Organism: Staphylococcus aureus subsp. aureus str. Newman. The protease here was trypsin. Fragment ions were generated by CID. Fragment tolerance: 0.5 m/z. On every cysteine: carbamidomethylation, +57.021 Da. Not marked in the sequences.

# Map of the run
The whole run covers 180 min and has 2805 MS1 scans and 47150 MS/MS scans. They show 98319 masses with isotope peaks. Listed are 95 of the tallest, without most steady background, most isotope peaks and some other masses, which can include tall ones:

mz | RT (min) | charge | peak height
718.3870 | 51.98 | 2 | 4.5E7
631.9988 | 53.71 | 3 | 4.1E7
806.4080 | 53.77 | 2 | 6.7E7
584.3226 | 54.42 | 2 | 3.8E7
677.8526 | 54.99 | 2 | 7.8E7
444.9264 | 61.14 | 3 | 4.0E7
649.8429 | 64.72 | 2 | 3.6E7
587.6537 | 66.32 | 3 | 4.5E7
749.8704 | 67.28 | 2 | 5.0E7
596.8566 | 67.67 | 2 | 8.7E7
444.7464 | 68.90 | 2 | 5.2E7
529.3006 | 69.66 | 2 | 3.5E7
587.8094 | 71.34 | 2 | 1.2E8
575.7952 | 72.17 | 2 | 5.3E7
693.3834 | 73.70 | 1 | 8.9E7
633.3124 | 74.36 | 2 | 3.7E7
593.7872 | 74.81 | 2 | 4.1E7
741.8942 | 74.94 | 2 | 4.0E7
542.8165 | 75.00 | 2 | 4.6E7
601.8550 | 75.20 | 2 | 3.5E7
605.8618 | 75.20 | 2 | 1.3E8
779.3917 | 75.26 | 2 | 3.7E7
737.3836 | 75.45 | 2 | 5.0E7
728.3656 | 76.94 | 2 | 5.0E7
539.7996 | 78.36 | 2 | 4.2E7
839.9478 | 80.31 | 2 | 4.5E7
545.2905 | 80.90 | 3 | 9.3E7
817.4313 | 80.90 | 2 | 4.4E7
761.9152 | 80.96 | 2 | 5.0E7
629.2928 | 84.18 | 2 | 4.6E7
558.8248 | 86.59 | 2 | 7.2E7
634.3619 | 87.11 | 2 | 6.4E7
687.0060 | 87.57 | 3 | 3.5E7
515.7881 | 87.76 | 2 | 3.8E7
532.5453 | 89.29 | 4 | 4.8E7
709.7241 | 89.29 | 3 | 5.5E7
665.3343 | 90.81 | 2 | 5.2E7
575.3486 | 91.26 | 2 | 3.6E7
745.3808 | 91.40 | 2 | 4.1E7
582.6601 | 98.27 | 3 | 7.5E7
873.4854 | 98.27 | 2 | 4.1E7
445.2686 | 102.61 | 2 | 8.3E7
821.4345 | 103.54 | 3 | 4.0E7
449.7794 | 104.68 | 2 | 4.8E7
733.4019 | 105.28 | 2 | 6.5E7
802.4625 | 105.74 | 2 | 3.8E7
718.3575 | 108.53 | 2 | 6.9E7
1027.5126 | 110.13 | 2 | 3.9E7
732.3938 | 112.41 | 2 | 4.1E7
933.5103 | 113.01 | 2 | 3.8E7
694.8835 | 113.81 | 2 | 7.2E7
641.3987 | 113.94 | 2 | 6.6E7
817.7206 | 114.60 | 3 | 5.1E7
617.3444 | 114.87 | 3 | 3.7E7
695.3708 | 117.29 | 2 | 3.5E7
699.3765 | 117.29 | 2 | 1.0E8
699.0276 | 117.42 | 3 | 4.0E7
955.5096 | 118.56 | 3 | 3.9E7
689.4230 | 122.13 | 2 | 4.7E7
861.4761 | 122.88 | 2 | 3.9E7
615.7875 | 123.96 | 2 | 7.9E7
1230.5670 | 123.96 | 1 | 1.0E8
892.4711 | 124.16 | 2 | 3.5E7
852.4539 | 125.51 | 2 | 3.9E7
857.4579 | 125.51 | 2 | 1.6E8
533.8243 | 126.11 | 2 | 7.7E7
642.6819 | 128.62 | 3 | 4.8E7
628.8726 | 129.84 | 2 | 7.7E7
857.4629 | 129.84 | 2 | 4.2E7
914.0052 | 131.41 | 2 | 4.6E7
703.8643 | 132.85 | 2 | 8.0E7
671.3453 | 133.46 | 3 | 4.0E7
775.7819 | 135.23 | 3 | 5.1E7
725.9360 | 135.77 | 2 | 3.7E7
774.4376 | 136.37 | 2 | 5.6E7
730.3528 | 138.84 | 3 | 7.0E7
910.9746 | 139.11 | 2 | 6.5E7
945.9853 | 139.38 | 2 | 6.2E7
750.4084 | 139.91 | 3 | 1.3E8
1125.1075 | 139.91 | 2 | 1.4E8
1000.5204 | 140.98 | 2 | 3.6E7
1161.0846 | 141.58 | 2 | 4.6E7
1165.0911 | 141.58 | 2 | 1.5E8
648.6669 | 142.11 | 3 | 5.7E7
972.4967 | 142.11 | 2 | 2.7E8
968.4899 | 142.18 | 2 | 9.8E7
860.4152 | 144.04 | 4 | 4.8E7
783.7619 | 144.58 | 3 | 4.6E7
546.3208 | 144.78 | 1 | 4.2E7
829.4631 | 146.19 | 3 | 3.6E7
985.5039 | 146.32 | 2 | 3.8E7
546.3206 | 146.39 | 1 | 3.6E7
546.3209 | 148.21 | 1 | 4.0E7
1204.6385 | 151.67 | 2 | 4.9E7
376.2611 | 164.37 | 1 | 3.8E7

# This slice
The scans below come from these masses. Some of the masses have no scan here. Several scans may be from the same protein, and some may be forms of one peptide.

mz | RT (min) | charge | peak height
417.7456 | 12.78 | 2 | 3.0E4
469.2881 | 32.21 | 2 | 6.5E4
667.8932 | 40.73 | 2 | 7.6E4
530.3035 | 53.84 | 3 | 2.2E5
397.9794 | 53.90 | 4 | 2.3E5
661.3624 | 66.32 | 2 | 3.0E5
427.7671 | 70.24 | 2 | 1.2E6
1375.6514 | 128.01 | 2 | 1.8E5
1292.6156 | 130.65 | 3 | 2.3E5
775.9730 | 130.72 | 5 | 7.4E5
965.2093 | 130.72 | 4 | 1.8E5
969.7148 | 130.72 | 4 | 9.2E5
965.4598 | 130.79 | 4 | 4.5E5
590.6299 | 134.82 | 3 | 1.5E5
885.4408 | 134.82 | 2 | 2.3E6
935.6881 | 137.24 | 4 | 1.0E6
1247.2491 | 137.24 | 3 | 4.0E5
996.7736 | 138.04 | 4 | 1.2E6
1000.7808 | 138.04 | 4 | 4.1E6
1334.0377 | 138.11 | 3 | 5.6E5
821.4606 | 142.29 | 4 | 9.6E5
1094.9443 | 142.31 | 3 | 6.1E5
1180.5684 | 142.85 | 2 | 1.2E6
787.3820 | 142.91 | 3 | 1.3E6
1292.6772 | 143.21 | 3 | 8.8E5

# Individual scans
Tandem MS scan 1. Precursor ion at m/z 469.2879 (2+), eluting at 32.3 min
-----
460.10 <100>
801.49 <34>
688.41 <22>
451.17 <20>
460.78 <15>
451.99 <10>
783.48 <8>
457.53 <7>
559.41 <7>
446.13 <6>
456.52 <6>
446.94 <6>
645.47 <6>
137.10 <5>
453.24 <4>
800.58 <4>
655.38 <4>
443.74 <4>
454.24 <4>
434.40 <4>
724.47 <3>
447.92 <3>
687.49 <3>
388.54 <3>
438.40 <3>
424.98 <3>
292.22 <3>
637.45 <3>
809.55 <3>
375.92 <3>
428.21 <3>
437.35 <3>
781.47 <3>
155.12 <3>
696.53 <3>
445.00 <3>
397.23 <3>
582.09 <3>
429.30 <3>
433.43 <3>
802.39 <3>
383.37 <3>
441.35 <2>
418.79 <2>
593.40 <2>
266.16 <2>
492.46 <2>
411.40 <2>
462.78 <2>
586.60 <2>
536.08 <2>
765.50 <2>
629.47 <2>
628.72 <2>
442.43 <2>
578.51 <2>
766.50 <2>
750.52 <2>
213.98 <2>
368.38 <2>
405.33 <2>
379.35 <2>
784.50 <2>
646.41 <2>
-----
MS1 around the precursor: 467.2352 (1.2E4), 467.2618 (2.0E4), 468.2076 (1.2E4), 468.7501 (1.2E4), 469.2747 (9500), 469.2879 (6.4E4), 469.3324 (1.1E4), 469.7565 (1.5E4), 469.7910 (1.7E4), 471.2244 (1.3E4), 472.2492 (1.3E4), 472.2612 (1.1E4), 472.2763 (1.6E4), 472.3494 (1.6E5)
Putative peptide: K[Label:13C(6)15N(2)]LELYQK[Label:13C(6)15N(2)] (0.99)
From: UPF0122 protein NWMN_1146 (NWMN_1146, A6QGD6)
Fragment annotation:
460.10  p-18^2
801.49  y6
688.41  y5
783.48  b6
559.41  y4
137.10  y1-18
655.38  b5
637.45  b5-18
155.12  y1
802.39  y6+i
266.16  y2-17
492.46  b4
765.50  b6-18
379.35  b3

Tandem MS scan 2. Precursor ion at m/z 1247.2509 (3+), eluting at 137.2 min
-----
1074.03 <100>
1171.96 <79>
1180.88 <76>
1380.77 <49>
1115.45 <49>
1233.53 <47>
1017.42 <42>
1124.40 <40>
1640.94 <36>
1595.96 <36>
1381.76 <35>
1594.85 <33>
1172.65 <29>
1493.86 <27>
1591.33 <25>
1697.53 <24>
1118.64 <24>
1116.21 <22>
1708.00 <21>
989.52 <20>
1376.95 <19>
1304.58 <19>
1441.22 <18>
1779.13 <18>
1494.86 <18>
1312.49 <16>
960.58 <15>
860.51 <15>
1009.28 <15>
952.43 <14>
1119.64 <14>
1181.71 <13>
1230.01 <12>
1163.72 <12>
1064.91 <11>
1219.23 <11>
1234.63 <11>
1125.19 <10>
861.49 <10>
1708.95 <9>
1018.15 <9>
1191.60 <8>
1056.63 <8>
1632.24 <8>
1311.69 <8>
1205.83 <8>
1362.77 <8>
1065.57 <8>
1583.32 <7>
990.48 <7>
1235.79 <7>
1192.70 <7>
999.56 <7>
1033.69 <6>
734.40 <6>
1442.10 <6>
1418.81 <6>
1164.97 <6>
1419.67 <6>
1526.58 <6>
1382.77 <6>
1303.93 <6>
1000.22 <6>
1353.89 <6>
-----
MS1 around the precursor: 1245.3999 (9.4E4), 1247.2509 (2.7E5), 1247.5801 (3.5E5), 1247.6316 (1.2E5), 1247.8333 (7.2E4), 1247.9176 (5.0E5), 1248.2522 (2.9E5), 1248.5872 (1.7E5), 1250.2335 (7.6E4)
Putative peptide: TEHNHDSQLEINNEEELLTLFDEEGNEVLYR[Label:13C(6)15N(4)] (0.90)
From: UPF0473 protein NWMN_1516 (NWMN_1516, A6QHF6)
Fragment annotation:
1180.88  b20^2
1380.77  y11
1233.53  y10
1017.42  b17^2
1124.40  b19^2
1595.96  y13+i
1381.76  y11+i
1594.85  y13
1493.86  y12
1118.64  y9
1708.00  y14
989.52  y8
1304.58  b11
1494.86  y12+i
960.58  b16^2
860.51  y7
1119.64  y9+i
1234.63  y10+i
861.49  y7+i
1708.95  y14+i
1018.15  b26^3
1191.60  b10
1311.69  b22^2
1362.77  y11-18
990.48  y8+i
1192.70  b10+i
734.40  b6
1418.81  b12
1419.67  b12+i
1526.58  b26^2

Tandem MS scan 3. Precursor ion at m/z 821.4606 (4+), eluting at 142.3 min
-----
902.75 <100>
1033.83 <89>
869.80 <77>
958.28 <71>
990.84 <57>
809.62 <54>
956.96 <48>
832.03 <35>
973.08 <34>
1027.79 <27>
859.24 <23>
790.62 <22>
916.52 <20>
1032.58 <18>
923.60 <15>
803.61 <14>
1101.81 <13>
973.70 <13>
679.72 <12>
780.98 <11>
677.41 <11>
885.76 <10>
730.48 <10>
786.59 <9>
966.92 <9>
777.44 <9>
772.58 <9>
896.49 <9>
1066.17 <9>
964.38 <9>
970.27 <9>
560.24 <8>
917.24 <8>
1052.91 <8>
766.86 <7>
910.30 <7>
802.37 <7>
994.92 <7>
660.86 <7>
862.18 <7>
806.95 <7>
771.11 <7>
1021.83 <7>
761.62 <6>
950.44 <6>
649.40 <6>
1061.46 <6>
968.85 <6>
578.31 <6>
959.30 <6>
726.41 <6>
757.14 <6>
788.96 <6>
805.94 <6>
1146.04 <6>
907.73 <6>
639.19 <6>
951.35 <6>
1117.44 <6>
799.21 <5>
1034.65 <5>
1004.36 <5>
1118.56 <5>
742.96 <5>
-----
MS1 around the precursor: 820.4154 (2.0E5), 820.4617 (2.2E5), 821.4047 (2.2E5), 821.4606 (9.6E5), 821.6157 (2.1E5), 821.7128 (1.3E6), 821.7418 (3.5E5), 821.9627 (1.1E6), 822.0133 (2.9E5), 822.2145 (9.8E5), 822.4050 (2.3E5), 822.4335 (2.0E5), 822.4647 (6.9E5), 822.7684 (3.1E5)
Putative peptide: AIETYVLPQHSVIDVGTGSGILSIASHLIGVK[Label:13C(6)15N(2)] (0.99)
From: Ribosomal protein L11 methyltransferase (prmA, A6QHC1)
Fragment annotation:
902.75  y27^3
1033.83  y30^3
869.80  y26^3
990.84  y29^3
809.62  y17^2
956.96  y28^3
832.03  y25^3
973.08  y20^2
859.24  y18^2
790.62  b7
916.52  y19^2 or b27^3
1032.58  y10
780.98  y16^2
677.41  b6
730.48  y15^2
1066.17  y22^2
560.24  b5-18
862.18  b16^2
761.62  y7
578.31  b5

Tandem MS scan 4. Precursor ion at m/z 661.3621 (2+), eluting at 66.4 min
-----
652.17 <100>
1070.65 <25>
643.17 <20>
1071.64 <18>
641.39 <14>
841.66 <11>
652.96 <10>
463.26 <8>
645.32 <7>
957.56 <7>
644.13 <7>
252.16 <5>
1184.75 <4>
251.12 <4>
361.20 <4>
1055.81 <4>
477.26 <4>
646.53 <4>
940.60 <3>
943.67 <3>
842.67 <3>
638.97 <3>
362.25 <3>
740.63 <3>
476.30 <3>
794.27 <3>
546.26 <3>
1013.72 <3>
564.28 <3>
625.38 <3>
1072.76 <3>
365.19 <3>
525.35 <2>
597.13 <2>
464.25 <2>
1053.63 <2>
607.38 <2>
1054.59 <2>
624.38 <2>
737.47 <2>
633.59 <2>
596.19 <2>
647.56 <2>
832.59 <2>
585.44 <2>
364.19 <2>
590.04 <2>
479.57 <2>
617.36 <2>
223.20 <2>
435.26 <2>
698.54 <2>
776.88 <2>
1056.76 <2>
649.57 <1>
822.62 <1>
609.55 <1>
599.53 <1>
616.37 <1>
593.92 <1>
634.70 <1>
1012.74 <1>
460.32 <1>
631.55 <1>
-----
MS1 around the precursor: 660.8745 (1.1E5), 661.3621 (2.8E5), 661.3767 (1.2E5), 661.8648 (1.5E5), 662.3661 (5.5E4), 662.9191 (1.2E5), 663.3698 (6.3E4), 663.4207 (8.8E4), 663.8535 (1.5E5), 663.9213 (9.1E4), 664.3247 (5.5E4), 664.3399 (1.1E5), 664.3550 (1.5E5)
Putative peptide: HIQNMIGYIPK[Label:13C(6)15N(2)] (0.99)
From: Phosphoglucomutase (pgcA, Q99RE2)
Fragment annotation:
652.17  p-18^2
1070.65  b9
957.56  b8
252.16  y2
1184.75  y10
251.12  b2
361.20  b3-18
940.60  b8-17
943.67  y8
476.30  b4-17
794.27  b7
365.19  y3
607.38  b5-17
624.38  b5
737.47  b6

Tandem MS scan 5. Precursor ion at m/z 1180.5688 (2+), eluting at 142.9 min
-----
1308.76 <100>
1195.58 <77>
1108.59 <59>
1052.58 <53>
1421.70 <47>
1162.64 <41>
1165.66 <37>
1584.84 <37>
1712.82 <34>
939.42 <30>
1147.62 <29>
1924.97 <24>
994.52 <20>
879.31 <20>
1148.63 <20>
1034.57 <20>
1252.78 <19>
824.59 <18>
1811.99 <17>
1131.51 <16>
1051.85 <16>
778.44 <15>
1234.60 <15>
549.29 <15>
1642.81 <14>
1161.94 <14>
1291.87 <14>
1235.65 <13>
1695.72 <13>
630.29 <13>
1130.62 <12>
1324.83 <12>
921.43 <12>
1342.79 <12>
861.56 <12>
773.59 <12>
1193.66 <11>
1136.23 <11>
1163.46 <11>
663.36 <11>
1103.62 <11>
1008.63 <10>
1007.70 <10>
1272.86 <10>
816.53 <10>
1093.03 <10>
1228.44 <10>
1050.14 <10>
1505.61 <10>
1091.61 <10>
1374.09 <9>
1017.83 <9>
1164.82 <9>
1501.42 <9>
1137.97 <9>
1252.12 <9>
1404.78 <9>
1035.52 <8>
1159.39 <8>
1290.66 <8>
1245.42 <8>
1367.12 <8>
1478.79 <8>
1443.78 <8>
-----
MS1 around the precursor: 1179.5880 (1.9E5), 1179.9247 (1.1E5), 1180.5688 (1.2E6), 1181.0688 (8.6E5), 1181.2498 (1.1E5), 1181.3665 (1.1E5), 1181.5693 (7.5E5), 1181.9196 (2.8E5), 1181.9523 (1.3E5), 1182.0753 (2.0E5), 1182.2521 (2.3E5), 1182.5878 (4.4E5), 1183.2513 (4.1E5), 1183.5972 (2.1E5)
Putative peptide: DASQFVQYLLSNDTDNLTTSK (0.99)
From: Aminomethyltransferase (gcvT, A6QH81)
Fragment annotation:
1308.76  y12
1195.58  y11
1108.59  y10
1052.58  b9
1421.70  y13
1165.66  b10
1584.84  y14
1712.82  y15
939.42  b8
1147.62  b10-18
1924.97  b17
994.52  y9
1034.57  b9-18
1252.78  b11
1811.99  y16
778.44  y7
1234.60  b11-18
549.29  b5 or y5
630.29  b6-18
921.43  b8-18
861.56  y8-18
663.36  y6
1404.78  y13-17
1290.66  y12-18

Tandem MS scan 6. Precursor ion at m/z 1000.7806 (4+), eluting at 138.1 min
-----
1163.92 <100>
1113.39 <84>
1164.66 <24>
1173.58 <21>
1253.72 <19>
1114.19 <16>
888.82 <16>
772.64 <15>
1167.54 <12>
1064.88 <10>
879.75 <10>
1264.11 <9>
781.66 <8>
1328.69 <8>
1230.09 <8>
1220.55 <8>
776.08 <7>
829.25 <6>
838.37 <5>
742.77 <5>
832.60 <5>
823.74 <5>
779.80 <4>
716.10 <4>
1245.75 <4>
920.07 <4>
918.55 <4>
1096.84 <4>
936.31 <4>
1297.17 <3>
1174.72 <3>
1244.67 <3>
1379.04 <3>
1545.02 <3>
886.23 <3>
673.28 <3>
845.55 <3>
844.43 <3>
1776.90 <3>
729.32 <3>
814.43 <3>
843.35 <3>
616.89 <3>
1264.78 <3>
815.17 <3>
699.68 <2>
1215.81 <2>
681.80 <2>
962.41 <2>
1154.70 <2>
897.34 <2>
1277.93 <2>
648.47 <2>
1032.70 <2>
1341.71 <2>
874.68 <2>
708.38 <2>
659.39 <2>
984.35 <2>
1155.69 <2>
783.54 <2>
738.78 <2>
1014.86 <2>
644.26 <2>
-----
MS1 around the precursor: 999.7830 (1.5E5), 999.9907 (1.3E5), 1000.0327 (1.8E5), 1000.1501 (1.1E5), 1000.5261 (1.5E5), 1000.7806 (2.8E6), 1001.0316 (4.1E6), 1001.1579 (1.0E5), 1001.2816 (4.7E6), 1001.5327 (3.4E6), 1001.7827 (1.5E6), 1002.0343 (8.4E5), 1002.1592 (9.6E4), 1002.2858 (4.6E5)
Putative peptide: LEAGLPLHGQDLTESITPYEGGIAFASK[Label:13C(6)15N(2)]PLIDADFIGK[Label:13C(6)15N(2)] (0.90)
From: Aminomethyltransferase (gcvT, A6QH81)
Fragment annotation:
1163.92  y22^2
1113.39  y21^2
1253.72  y36^3
772.64  b15-18^2
1064.88  y20^2
879.75  b17-18^2 or y25-18^3
1264.11  y24^2 or b36^3
781.66  b15^2
1328.69  b13-17 or y25^2
918.55  y18^2
1244.67  b12
616.89  y11^2

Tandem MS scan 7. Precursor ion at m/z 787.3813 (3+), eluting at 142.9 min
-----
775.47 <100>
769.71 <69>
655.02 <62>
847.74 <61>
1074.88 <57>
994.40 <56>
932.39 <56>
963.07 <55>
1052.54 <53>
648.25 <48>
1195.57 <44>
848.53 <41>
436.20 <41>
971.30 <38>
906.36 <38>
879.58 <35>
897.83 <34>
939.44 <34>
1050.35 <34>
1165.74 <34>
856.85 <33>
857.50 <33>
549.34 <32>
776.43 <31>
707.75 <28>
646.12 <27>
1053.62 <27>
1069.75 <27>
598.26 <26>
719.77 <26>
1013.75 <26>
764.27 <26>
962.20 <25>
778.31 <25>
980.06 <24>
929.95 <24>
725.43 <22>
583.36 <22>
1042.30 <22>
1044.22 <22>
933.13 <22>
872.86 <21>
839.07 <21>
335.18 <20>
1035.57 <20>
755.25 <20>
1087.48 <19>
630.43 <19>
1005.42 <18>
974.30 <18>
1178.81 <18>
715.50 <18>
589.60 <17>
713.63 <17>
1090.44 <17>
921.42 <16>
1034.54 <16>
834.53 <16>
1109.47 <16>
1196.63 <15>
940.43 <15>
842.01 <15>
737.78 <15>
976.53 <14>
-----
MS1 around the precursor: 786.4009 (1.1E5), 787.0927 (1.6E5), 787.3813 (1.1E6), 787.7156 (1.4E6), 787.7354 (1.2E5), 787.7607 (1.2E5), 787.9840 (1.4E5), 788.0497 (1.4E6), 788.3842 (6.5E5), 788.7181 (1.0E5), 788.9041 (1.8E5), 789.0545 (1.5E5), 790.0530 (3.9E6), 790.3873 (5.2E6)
Same neutral mass as scan 5, at another charge and at about the same time. Recurring here: that scan's b8, b9, b10, y7, y9 and y11.
Putative peptide: DASQFVQYLLSNDTDNLTTSK (0.99)
From: Aminomethyltransferase (gcvT, A6QH81)
Fragment annotation:
655.02  y12^2
994.40  y9
963.07  b17^2
1052.54  b9
648.25  b6
1195.57  y11
436.20  y4
906.36  b16^2 or y16^2
879.58  y8
939.44  b8
1165.74  b10
856.85  y15^2
549.34  y5 or b5
1053.62  b9+i
598.26  y11^2
1013.75  b18^2
778.31  y7
980.06  y17^2
583.36  b10^2
1044.22  y18^2
335.18  y3
1087.48  y19^2
921.42  b8-18
1034.54  b9-18
1196.63  y11+i
940.43  b8+i
976.53  y9-18

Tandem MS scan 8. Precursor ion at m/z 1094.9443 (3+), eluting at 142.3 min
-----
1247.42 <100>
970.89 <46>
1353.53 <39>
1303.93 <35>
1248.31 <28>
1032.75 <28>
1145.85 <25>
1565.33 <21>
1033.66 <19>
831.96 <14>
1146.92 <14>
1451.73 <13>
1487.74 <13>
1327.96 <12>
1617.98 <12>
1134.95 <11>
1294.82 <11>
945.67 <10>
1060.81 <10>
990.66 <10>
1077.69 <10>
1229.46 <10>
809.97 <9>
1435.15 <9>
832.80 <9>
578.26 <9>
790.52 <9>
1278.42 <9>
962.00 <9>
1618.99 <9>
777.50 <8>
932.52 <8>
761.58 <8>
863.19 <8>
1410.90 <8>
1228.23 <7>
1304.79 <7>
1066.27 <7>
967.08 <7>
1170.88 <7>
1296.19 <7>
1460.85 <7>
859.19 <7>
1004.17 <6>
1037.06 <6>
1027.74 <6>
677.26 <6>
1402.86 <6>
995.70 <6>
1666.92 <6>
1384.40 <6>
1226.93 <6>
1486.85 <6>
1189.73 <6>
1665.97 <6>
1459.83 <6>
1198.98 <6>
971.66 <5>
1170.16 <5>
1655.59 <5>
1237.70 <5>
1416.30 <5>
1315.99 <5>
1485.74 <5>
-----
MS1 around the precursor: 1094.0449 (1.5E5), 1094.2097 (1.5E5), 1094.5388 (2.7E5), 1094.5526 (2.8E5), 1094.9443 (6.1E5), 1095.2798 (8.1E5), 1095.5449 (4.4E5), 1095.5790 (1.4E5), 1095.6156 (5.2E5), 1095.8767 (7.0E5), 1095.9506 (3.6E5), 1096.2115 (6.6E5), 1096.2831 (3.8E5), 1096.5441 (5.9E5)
Same neutral mass as scan 3, at another charge and at about the same time. Recurring here: scan 3's b7, y7, y10, y17^2, y18^2, y22^2, y25^3 and y29^3.
Putative peptide: AIETYVLPQHSVIDVGTGSGILSIASHLIGVK[Label:13C(6)15N(2)] (0.99)
From: Ribosomal protein L11 methyltransferase (prmA, A6QHC1)
Fragment annotation:
1247.42  y25^2
1353.53  y27^2
1303.93  y26^2
1032.75  y10
1145.85  y11
1565.33  b31^2
1033.66  y10+i
831.96  y25^3
1146.92  y11+i
1451.73  b13
1617.98  y17
1134.95  y23^2
1294.82  y26-18^2
945.67  y9
1060.81  b21-18^2
990.66  y29^3
809.97  y17^2
1435.15  y28^2
578.26  b5
790.52  b7
1618.99  y17+i
761.58  y7
1066.27  y22^2
859.19  y18^2
1004.17  b20-18^2
1402.86  y14
1666.92  b15+i
1486.85  b29^2
1189.73  y24-18^2
1665.97  b15
1459.83  y15
1198.98  y24^2
1315.99  y13

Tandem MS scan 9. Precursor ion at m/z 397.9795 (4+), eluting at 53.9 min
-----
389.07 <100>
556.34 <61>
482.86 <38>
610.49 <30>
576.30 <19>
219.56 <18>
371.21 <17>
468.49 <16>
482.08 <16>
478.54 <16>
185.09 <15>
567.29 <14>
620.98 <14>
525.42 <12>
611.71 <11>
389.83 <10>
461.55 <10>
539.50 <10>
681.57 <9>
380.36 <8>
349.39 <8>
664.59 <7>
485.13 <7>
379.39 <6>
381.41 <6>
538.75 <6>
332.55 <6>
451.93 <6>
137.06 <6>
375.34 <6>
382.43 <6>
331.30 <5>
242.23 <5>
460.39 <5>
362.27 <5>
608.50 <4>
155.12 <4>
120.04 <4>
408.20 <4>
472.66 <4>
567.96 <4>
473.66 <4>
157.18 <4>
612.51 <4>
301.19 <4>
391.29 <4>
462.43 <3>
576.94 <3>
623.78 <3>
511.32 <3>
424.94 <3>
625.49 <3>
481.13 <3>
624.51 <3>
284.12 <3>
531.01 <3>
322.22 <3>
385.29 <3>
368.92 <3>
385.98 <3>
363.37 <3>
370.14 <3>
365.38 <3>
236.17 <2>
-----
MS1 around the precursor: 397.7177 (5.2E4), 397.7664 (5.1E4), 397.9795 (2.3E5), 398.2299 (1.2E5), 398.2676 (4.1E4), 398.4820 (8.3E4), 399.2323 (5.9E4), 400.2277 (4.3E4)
Putative peptide: K[Label:13C(6)15N(2)]VLEFYHPEFK[Label:13C(6)15N(2)]K[Label:13C(6)15N(2)] (0.99)
From: UPF0473 protein NWMN_1516 (NWMN_1516, A6QHF6)
Fragment annotation:
556.34  y8^2
482.86  y7^2
576.30  b9^2
478.54  b4
567.29  y4 or b9-18^2
620.98  y9^2
461.55  b4-17
349.39  b3
664.59  y5
462.43  b4-17+i
625.49  b5
236.17  b2

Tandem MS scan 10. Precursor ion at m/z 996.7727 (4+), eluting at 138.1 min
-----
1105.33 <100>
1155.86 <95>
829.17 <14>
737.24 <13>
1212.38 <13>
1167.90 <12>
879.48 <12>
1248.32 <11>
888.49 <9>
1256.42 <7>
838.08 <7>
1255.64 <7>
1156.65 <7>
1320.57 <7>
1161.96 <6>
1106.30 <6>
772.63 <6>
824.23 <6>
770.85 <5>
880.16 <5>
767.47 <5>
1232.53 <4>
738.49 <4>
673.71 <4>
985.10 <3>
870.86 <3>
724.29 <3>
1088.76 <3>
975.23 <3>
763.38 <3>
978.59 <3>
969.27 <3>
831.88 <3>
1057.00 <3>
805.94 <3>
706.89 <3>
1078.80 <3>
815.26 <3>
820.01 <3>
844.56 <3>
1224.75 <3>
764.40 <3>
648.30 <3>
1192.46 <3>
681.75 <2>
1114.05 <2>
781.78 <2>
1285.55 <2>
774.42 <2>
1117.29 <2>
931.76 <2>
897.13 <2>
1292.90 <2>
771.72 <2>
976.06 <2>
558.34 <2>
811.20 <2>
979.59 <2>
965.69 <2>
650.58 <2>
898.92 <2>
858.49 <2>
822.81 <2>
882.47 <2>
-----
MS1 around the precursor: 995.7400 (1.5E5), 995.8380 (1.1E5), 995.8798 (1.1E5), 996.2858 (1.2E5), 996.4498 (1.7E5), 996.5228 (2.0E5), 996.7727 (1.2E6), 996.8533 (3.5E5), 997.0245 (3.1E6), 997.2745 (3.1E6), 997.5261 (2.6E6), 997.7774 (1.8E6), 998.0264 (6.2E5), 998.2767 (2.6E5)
Compared with scan 6, the neutral mass is about 16.03 Da lighter. Moved by the same mass, divided by the ion's charge: that scan's y21^2 to 1105.33, y22^2 to 1155.86, y36^3 to 1248.32.
Putative peptide: LEAGLPLHGQDLTESITPYEGGIAFASKPLIDADFIGK (0.90)
From: Aminomethyltransferase (gcvT, A6QH81)
Fragment annotation:
1105.33  y21^2
1155.86  y22^2
829.17  b16-18^2
737.24  y21^3
1212.38  y23^2
1167.90  y33^3
879.48  b17-18^2
1248.32  y36^3
888.49  b9

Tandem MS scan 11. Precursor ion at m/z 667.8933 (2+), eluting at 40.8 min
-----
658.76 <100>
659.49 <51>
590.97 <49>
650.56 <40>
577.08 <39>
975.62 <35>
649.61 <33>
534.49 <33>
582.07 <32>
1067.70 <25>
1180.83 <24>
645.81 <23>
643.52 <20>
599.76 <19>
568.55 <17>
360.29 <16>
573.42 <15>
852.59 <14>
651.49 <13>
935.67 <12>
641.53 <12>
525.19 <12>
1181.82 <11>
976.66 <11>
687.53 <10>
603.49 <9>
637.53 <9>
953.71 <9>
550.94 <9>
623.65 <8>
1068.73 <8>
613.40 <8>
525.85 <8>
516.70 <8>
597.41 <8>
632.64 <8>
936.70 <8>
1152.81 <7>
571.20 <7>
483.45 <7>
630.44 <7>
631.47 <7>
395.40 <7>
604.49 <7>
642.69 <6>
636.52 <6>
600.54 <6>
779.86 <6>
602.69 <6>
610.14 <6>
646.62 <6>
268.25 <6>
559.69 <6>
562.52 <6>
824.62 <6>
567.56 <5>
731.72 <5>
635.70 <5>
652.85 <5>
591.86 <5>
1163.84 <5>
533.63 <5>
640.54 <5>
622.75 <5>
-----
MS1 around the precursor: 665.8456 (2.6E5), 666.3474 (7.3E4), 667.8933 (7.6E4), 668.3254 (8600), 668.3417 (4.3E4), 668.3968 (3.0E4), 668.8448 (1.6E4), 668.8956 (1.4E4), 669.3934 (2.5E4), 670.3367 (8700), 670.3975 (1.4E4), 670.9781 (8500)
Putative peptide: GK[Label:13C(6)15N(2)]R[Label:13C(6)15N(4)]PFTFTNLK[Label:13C(6)15N(2)] (0.99)
From: Urease accessory protein UreG (ureG, A6QJD3)
Fragment annotation:
658.76  p-18^2
590.97  b10^2
975.62  y8
534.49  b9^2
1067.70  b9
1180.83  b10
360.29  b3
852.59  b7
935.67  b8-18
1181.82  b10+i
976.66  y8+i
687.53  b6-18
953.71  b8
1068.73  b9+i
613.40  y5-17
1152.81  a10
483.45  y4
630.44  y5
604.49  b5
268.25  y2
824.62  a7
1163.84  b10-17

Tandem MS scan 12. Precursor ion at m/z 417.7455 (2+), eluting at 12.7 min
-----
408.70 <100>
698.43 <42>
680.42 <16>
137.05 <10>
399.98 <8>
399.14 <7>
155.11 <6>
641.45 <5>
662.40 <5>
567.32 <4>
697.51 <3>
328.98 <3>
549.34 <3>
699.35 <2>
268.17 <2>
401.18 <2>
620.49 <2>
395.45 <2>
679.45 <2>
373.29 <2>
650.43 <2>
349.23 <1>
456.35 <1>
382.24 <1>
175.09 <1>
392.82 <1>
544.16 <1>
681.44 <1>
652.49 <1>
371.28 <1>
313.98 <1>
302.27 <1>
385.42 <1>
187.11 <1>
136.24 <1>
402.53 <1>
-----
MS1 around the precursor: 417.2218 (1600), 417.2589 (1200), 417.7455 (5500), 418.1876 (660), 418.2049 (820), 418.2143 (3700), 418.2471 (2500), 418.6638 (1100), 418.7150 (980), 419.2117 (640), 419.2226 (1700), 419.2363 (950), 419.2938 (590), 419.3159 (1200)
Putative peptide: K[Label:13C(6)15N(2)]GGQGMIK[Label:13C(6)15N(2)] (0.99)
From: Urease accessory protein UreG (ureG, A6QJD3)
Fragment annotation:
408.70  p-18^2
698.43  y7
680.42  b7
137.05  y1-18
155.11  y1
641.45  y6
662.40  b7-18
549.34  b6-18
699.35  y7+i
268.17  y2

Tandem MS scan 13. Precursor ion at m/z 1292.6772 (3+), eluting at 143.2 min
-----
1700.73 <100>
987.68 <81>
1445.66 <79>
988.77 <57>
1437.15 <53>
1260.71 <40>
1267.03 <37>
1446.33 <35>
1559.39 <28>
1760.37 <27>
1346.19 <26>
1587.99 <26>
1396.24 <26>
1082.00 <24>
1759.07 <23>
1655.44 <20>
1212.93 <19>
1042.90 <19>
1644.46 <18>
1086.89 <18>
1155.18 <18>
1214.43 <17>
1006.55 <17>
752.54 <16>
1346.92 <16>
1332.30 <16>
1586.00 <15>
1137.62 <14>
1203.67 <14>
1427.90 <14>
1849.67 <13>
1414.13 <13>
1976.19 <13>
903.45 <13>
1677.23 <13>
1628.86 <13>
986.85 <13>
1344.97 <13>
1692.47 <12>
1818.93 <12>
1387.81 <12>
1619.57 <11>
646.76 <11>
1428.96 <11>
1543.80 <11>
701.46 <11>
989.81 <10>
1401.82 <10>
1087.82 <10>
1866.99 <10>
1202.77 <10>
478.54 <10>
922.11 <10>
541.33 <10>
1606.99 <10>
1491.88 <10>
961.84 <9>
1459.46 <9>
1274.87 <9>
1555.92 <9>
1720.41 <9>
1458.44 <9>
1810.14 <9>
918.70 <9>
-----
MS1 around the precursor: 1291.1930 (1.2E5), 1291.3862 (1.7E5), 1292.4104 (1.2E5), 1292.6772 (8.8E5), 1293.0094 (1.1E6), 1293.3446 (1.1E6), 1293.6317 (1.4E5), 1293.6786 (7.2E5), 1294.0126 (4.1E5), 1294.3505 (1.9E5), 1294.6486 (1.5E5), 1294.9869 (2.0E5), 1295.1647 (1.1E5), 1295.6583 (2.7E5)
Putative peptide: GVAEVINDYR[Label:13C(6)15N(4)]ETGESQYLQQLQEEVPEGLIPLLK[Label:13C(6)15N(2)] (0.90)
From: DNA polymerase beta (rpoD, A0A0H3KFV8)
Fragment annotation:
987.68  y9
1445.66  b25^2
988.77  y9+i
1267.03  b22^2
1760.37  y30^2
1082.00  b19^2
1759.07  b16
1086.89  y10
1586.00  y14
1344.97  y12
1543.80  b14
1087.82  y10+i
1202.77  b21^2
478.54  y4
961.84  b17^2 or b9
1458.44  y25^2

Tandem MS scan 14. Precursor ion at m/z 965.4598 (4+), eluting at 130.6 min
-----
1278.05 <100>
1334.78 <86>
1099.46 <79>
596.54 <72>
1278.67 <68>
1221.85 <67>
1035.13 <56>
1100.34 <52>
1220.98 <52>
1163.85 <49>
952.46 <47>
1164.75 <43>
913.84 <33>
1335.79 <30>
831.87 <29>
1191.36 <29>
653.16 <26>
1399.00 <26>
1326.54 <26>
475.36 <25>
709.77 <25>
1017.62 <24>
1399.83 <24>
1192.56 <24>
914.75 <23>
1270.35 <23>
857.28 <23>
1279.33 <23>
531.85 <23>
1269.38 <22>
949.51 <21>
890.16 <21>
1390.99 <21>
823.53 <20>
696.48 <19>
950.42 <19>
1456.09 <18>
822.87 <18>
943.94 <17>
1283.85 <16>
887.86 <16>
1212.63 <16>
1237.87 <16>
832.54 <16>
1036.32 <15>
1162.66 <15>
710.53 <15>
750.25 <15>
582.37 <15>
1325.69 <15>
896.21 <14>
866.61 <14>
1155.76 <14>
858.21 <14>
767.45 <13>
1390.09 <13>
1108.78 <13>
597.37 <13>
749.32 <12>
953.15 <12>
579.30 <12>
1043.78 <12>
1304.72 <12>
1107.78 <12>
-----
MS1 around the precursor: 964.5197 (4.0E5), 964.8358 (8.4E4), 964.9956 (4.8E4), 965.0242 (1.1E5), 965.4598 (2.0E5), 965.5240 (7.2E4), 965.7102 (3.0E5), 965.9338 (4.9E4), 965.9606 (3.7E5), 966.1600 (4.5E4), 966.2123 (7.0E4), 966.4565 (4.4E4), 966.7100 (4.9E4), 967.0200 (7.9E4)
Putative peptide: TEHNHDSQLEINNEEELLTLFDEEGN[Deamidated]EVLYRK (0.40); alternatively TEHNHDSQLEINN[Deamidated]EEELLTLFDEEGNEVLYRK (0.35); alternatively TEHNHDSQLEIN[Deamidated]NEEELLTLFDEEGNEVLYRK (0.05)
The site of the modification is ambiguous.
From: UPF0473 protein NWMN_1516 (NWMN_1516, A6QHF6), if the peptide is right
Fragment annotation, taking the likeliest candidate:
1278.05  y21^2
1334.78  y22^2
1099.46  y18^2
596.54  b10^2
1035.13  y17^2
1220.98  y20^2
1163.85  y19^2
1191.36  b10
475.36  b8^2
709.77  b12^2
1192.56  b10+i
531.85  b9^2
949.51  b8
1456.09  y24^2
896.21  b15^2
579.30  y4
1304.72  b11

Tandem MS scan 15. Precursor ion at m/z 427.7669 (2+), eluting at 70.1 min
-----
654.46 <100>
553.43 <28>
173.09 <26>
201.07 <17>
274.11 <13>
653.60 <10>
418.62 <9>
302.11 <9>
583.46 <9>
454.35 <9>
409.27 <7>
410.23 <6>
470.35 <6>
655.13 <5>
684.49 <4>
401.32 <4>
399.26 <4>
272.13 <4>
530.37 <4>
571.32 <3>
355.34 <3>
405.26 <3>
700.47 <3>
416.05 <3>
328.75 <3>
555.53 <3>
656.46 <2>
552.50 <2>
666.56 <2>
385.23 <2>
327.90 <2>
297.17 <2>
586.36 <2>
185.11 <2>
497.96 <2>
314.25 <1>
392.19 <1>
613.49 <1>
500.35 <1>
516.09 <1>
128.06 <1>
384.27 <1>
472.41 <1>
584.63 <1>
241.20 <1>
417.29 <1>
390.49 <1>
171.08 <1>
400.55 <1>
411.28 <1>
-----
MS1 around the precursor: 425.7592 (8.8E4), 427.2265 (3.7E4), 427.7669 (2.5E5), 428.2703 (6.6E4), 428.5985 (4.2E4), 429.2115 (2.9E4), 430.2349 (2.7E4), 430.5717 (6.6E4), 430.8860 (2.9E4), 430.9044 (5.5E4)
Putative peptide: SIALAMIK[Label:13C(6)15N(2)] (0.99)
From: Aminomethyltransferase (gcvT, A6QH81)
Fragment annotation:
654.46  y6
173.09  a2
201.07  b2
418.62  p-18^2
583.46  y5
470.35  y4
399.26  y3
272.13  b3
700.47  b7
385.23  b4
327.90  y6^2
584.63  y5+i

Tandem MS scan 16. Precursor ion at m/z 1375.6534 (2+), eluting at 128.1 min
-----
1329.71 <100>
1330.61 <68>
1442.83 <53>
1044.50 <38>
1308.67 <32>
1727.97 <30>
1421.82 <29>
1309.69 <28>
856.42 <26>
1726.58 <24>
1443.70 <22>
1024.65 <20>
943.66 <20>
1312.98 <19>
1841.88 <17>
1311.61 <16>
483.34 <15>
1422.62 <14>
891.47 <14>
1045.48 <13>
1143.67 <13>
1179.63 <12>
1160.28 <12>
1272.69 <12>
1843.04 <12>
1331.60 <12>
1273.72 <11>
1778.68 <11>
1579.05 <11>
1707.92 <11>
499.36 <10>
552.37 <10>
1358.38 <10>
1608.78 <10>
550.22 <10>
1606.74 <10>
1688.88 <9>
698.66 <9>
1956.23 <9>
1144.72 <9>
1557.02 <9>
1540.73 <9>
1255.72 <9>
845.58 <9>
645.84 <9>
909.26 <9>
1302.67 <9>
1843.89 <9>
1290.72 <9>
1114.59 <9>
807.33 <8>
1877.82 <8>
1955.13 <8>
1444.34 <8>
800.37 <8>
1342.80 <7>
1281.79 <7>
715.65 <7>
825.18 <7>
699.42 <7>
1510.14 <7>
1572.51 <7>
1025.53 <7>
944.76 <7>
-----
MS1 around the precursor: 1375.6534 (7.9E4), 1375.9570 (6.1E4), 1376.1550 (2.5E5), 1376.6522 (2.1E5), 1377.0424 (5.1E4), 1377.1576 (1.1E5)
Putative peptide: TGYEVMDLDGNIIGEVTSGTQSPSSGK[Label:13C(6)15N(2)] (0.99)
From: Aminomethyltransferase (gcvT, A6QH81)
Fragment annotation:
1329.71  y14
1330.61  y14+i
1442.83  y15
1044.50  y11
1308.67  b12
1421.82  b13
1309.69  b12+i
856.42  y9
1443.70  y15+i
1024.65  b9
943.66  y10
1841.88  y19
1311.61  y14-18
483.34  y5
891.47  b8-18
1045.48  y11+i
1143.67  y12
1272.69  y13
1843.04  y19+i
1273.72  y13+i
552.37  y6-18
550.22  b5
1688.88  b16-18
698.66  y7
1956.23  y20+i
1144.72  y12+i
1255.72  y13-17
909.26  b8
1290.72  b12-18
1877.82  b18-17
1955.13  y20
1025.53  b9+i
944.76  y10+i

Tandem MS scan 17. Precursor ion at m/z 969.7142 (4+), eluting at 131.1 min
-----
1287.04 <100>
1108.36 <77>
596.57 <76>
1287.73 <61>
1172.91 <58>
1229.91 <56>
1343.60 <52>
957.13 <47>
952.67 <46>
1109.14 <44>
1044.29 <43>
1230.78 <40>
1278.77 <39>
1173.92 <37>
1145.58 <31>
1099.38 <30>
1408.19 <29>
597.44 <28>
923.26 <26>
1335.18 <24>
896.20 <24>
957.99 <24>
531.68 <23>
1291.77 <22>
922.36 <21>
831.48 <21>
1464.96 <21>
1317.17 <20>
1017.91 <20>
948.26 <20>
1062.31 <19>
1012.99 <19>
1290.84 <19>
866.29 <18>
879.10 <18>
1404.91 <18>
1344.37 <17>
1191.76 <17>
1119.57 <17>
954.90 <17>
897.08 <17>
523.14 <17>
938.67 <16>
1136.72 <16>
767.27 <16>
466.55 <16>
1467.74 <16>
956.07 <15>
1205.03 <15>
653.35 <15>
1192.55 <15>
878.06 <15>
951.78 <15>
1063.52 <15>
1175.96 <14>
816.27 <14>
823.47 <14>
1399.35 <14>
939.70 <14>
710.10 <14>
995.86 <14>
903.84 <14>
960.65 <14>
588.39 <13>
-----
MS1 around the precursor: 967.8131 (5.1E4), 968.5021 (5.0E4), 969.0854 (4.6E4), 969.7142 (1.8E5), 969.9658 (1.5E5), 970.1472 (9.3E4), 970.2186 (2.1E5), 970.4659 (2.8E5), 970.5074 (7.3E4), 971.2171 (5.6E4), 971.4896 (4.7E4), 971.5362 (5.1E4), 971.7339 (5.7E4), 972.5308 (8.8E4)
Putative peptide: TEHNHDSQLEINNEEELLTLFDEEGNEVLYR[Label:13C(6)15N(4)]K[Label:13C(6)15N(2)] (0.90)
From: UPF0473 protein NWMN_1516 (NWMN_1516, A6QHF6)
Fragment annotation:
1287.04  y21^2
1108.36  y18^2
596.57  b10^2
1172.91  y19^2
1229.91  y20^2
1343.60  y22^2
1408.19  y23^2
896.20  b15^2 or y22^3
531.68  b9^2
831.48  b14^2
1062.31  b9
960.65  b16^2

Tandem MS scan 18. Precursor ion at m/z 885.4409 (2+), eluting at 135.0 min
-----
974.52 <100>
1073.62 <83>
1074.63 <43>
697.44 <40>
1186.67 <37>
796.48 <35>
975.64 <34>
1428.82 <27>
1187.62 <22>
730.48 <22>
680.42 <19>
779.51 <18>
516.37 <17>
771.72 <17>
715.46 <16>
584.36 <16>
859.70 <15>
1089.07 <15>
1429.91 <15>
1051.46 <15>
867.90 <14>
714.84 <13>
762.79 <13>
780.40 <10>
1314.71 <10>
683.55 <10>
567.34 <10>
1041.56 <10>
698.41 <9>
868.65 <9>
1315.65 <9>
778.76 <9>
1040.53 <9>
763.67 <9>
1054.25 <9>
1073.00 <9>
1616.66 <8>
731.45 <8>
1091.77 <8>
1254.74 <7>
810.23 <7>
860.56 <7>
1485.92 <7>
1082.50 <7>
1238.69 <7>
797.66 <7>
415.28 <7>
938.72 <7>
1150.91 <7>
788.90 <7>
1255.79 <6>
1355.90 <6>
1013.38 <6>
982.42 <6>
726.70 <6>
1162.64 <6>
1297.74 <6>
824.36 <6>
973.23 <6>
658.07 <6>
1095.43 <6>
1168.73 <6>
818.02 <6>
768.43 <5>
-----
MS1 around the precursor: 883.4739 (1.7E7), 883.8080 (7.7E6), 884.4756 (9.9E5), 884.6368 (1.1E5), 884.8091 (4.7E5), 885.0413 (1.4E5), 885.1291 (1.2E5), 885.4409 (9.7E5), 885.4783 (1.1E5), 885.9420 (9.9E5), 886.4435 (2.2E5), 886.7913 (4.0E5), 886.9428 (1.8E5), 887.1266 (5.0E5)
Putative peptide: DLINQLVDEDVTEMK[Label:13C(6)15N(2)] (0.99)
From: Aminomethyltransferase (gcvT, A6QH81)
Fragment annotation:
974.52  y8
1073.62  y9
1074.63  y9+i
697.44  b6
1186.67  y10
796.48  b7
975.64  y8+i
1428.82  y12
1187.62  y10+i
730.48  y6
680.42  b6-17
779.51  b7-17
516.37  y4
771.72  y13^2
584.36  b5
1429.91  y12+i
714.84  y12^2
780.40  b7-17+i
1314.71  y11
567.34  b5-17
698.41  b6+i
1315.65  y11+i
1040.53  b9
731.45  y6+i
1254.74  b11
797.66  b7+i
415.28  y3
1255.79  b11+i
1355.90  b12
1297.74  y11-17
658.07  y11^2
1168.73  y10-18

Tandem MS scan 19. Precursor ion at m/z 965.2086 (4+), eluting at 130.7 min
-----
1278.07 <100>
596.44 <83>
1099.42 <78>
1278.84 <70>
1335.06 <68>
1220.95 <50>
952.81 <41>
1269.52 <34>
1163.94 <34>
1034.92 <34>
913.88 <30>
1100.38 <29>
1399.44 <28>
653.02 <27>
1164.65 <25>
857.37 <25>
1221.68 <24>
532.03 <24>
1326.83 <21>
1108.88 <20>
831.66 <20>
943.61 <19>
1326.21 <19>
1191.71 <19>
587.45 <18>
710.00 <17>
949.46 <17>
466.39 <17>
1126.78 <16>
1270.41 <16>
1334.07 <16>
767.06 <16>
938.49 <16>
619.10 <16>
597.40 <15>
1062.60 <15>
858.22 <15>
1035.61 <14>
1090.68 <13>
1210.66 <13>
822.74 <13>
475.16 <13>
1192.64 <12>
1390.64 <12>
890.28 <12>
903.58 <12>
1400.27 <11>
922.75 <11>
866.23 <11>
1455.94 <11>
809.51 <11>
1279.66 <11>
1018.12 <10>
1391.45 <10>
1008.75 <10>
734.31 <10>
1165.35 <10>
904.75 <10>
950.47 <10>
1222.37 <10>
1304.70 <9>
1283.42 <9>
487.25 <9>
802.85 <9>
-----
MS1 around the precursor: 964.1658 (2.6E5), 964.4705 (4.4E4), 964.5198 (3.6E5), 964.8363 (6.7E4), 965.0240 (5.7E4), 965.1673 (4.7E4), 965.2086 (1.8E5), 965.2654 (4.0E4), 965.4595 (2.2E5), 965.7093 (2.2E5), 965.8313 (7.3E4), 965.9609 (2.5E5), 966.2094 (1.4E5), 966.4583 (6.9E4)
Relative to scan 17, this peptide measures about 18.02 Da lighter. Recurring here: scan 17's b9, b9^2, b10^2 and b14^2. Moved by the same mass, divided by the ion's charge: scan 17's y18^2 to 1099.42, y19^2 to 1163.94, y20^2 to 1220.95, y21^2 to 1278.07.
Putative peptide: TEHNHDSQLEINNEEELLTLFDEEGNEVLYRK (0.90)
From: UPF0473 protein NWMN_1516 (NWMN_1516, A6QHF6)
Fragment annotation:
1278.07  y21^2
596.44  b10^2
1099.42  y18^2
1220.95  y20^2
1163.94  y19^2
1034.92  y17^2
913.88  y15^2
653.02  b11^2
532.03  b9^2
831.66  b14^2
710.00  b12^2
949.46  b8
466.39  y3
1334.07  y22^2
767.06  b13^2
619.10  b5 or y10^2
1062.60  b9
475.16  b8^2
903.58  y7-18
734.31  b6
950.47  b8+i
1304.70  b11

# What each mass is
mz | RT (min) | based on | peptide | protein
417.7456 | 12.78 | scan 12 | K[Label:13C(6)15N(2)]GGQGMIK[Label:13C(6)15N(2)] | ureG
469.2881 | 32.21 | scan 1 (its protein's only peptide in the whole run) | K[Label:13C(6)15N(2)]LELYQK[Label:13C(6)15N(2)] | NWMN_1146 (rests on one peptide)
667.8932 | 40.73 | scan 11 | GK[Label:13C(6)15N(2)]R[Label:13C(6)15N(4)]PFTFTNLK[Label:13C(6)15N(2)] | ureG
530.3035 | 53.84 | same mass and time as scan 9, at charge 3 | K[Label:13C(6)15N(2)]VLEFYHPEFK[Label:13C(6)15N(2)]K[Label:13C(6)15N(2)] | NWMN_1516
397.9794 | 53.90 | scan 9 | K[Label:13C(6)15N(2)]VLEFYHPEFK[Label:13C(6)15N(2)]K[Label:13C(6)15N(2)] | NWMN_1516
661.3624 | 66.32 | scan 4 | HIQNMIGYIPK[Label:13C(6)15N(2)] | pgcA
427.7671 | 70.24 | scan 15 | SIALAMIK[Label:13C(6)15N(2)] | gcvT
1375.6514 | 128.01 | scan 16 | TGYEVMDLDGNIIGEVTSGTQSPSSGK[Label:13C(6)15N(2)] | gcvT
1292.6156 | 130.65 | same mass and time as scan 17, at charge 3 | TEHNHDSQLEINNEEELLTLFDEEGNEVLYR[Label:13C(6)15N(4)]K[Label:13C(6)15N(2)] | NWMN_1516
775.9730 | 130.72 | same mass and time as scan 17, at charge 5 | TEHNHDSQLEINNEEELLTLFDEEGNEVLYR[Label:13C(6)15N(4)]K[Label:13C(6)15N(2)] | NWMN_1516
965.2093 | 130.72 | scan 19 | TEHNHDSQLEINNEEELLTLFDEEGNEVLYRK | NWMN_1516
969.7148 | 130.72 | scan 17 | TEHNHDSQLEINNEEELLTLFDEEGNEVLYR[Label:13C(6)15N(4)]K[Label:13C(6)15N(2)] | NWMN_1516
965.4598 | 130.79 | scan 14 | TEHNHDSQLEINNEEELLTLFDEEGN[Deamidated]EVLYRK (only a guess) | NWMN_1516, if the peptide is right
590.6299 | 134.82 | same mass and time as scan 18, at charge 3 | DLINQLVDEDVTEMK[Label:13C(6)15N(2)] | gcvT
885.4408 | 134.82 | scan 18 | DLINQLVDEDVTEMK[Label:13C(6)15N(2)] | gcvT
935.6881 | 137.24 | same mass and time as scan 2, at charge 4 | TEHNHDSQLEINNEEELLTLFDEEGNEVLYR[Label:13C(6)15N(4)] | NWMN_1516
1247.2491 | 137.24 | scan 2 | TEHNHDSQLEINNEEELLTLFDEEGNEVLYR[Label:13C(6)15N(4)] | NWMN_1516
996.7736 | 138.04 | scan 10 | LEAGLPLHGQDLTESITPYEGGIAFASKPLIDADFIGK | gcvT
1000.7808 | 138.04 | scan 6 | LEAGLPLHGQDLTESITPYEGGIAFASK[Label:13C(6)15N(2)]PLIDADFIGK[Label:13C(6)15N(2)] | gcvT
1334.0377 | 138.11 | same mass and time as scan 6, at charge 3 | LEAGLPLHGQDLTESITPYEGGIAFASK[Label:13C(6)15N(2)]PLIDADFIGK[Label:13C(6)15N(2)] | gcvT
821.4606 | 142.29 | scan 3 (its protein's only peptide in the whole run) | AIETYVLPQHSVIDVGTGSGILSIASHLIGVK[Label:13C(6)15N(2)] | prmA (rests on one peptide)
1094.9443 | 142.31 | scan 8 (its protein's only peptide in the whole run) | AIETYVLPQHSVIDVGTGSGILSIASHLIGVK[Label:13C(6)15N(2)] | prmA (rests on one peptide)
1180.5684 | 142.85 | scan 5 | DASQFVQYLLSNDTDNLTTSK | gcvT
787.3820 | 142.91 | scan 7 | DASQFVQYLLSNDTDNLTTSK | gcvT
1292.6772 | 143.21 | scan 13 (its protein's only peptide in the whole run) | GVAEVINDYR[Label:13C(6)15N(4)]ETGESQYLQQLQEEVPEGLIPLLK[Label:13C(6)15N(2)] | rpoD (rests on one peptide)

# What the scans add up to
- Scans 2, 9, 17 and 19: 3 peptides of UPF0473 protein NWMN_1516 (NWMN_1516, A6QHF6). These scans cover residues 2-44 of its 102 residues. Scan 14 may belong here too.
- Scans 5, 6, 7, 10, 15, 16 and 18: 5 peptides of Aminomethyltransferase (gcvT, A6QH81). These scans cover residues 64-84, 157-171, 233-270 and 298-332 of its 363 residues.
- Scans 11 and 12: 2 peptides of Urease accessory protein UreG (ureG, A6QJD3). These scans cover residues 134-141 and 172-182 of its 204 residues.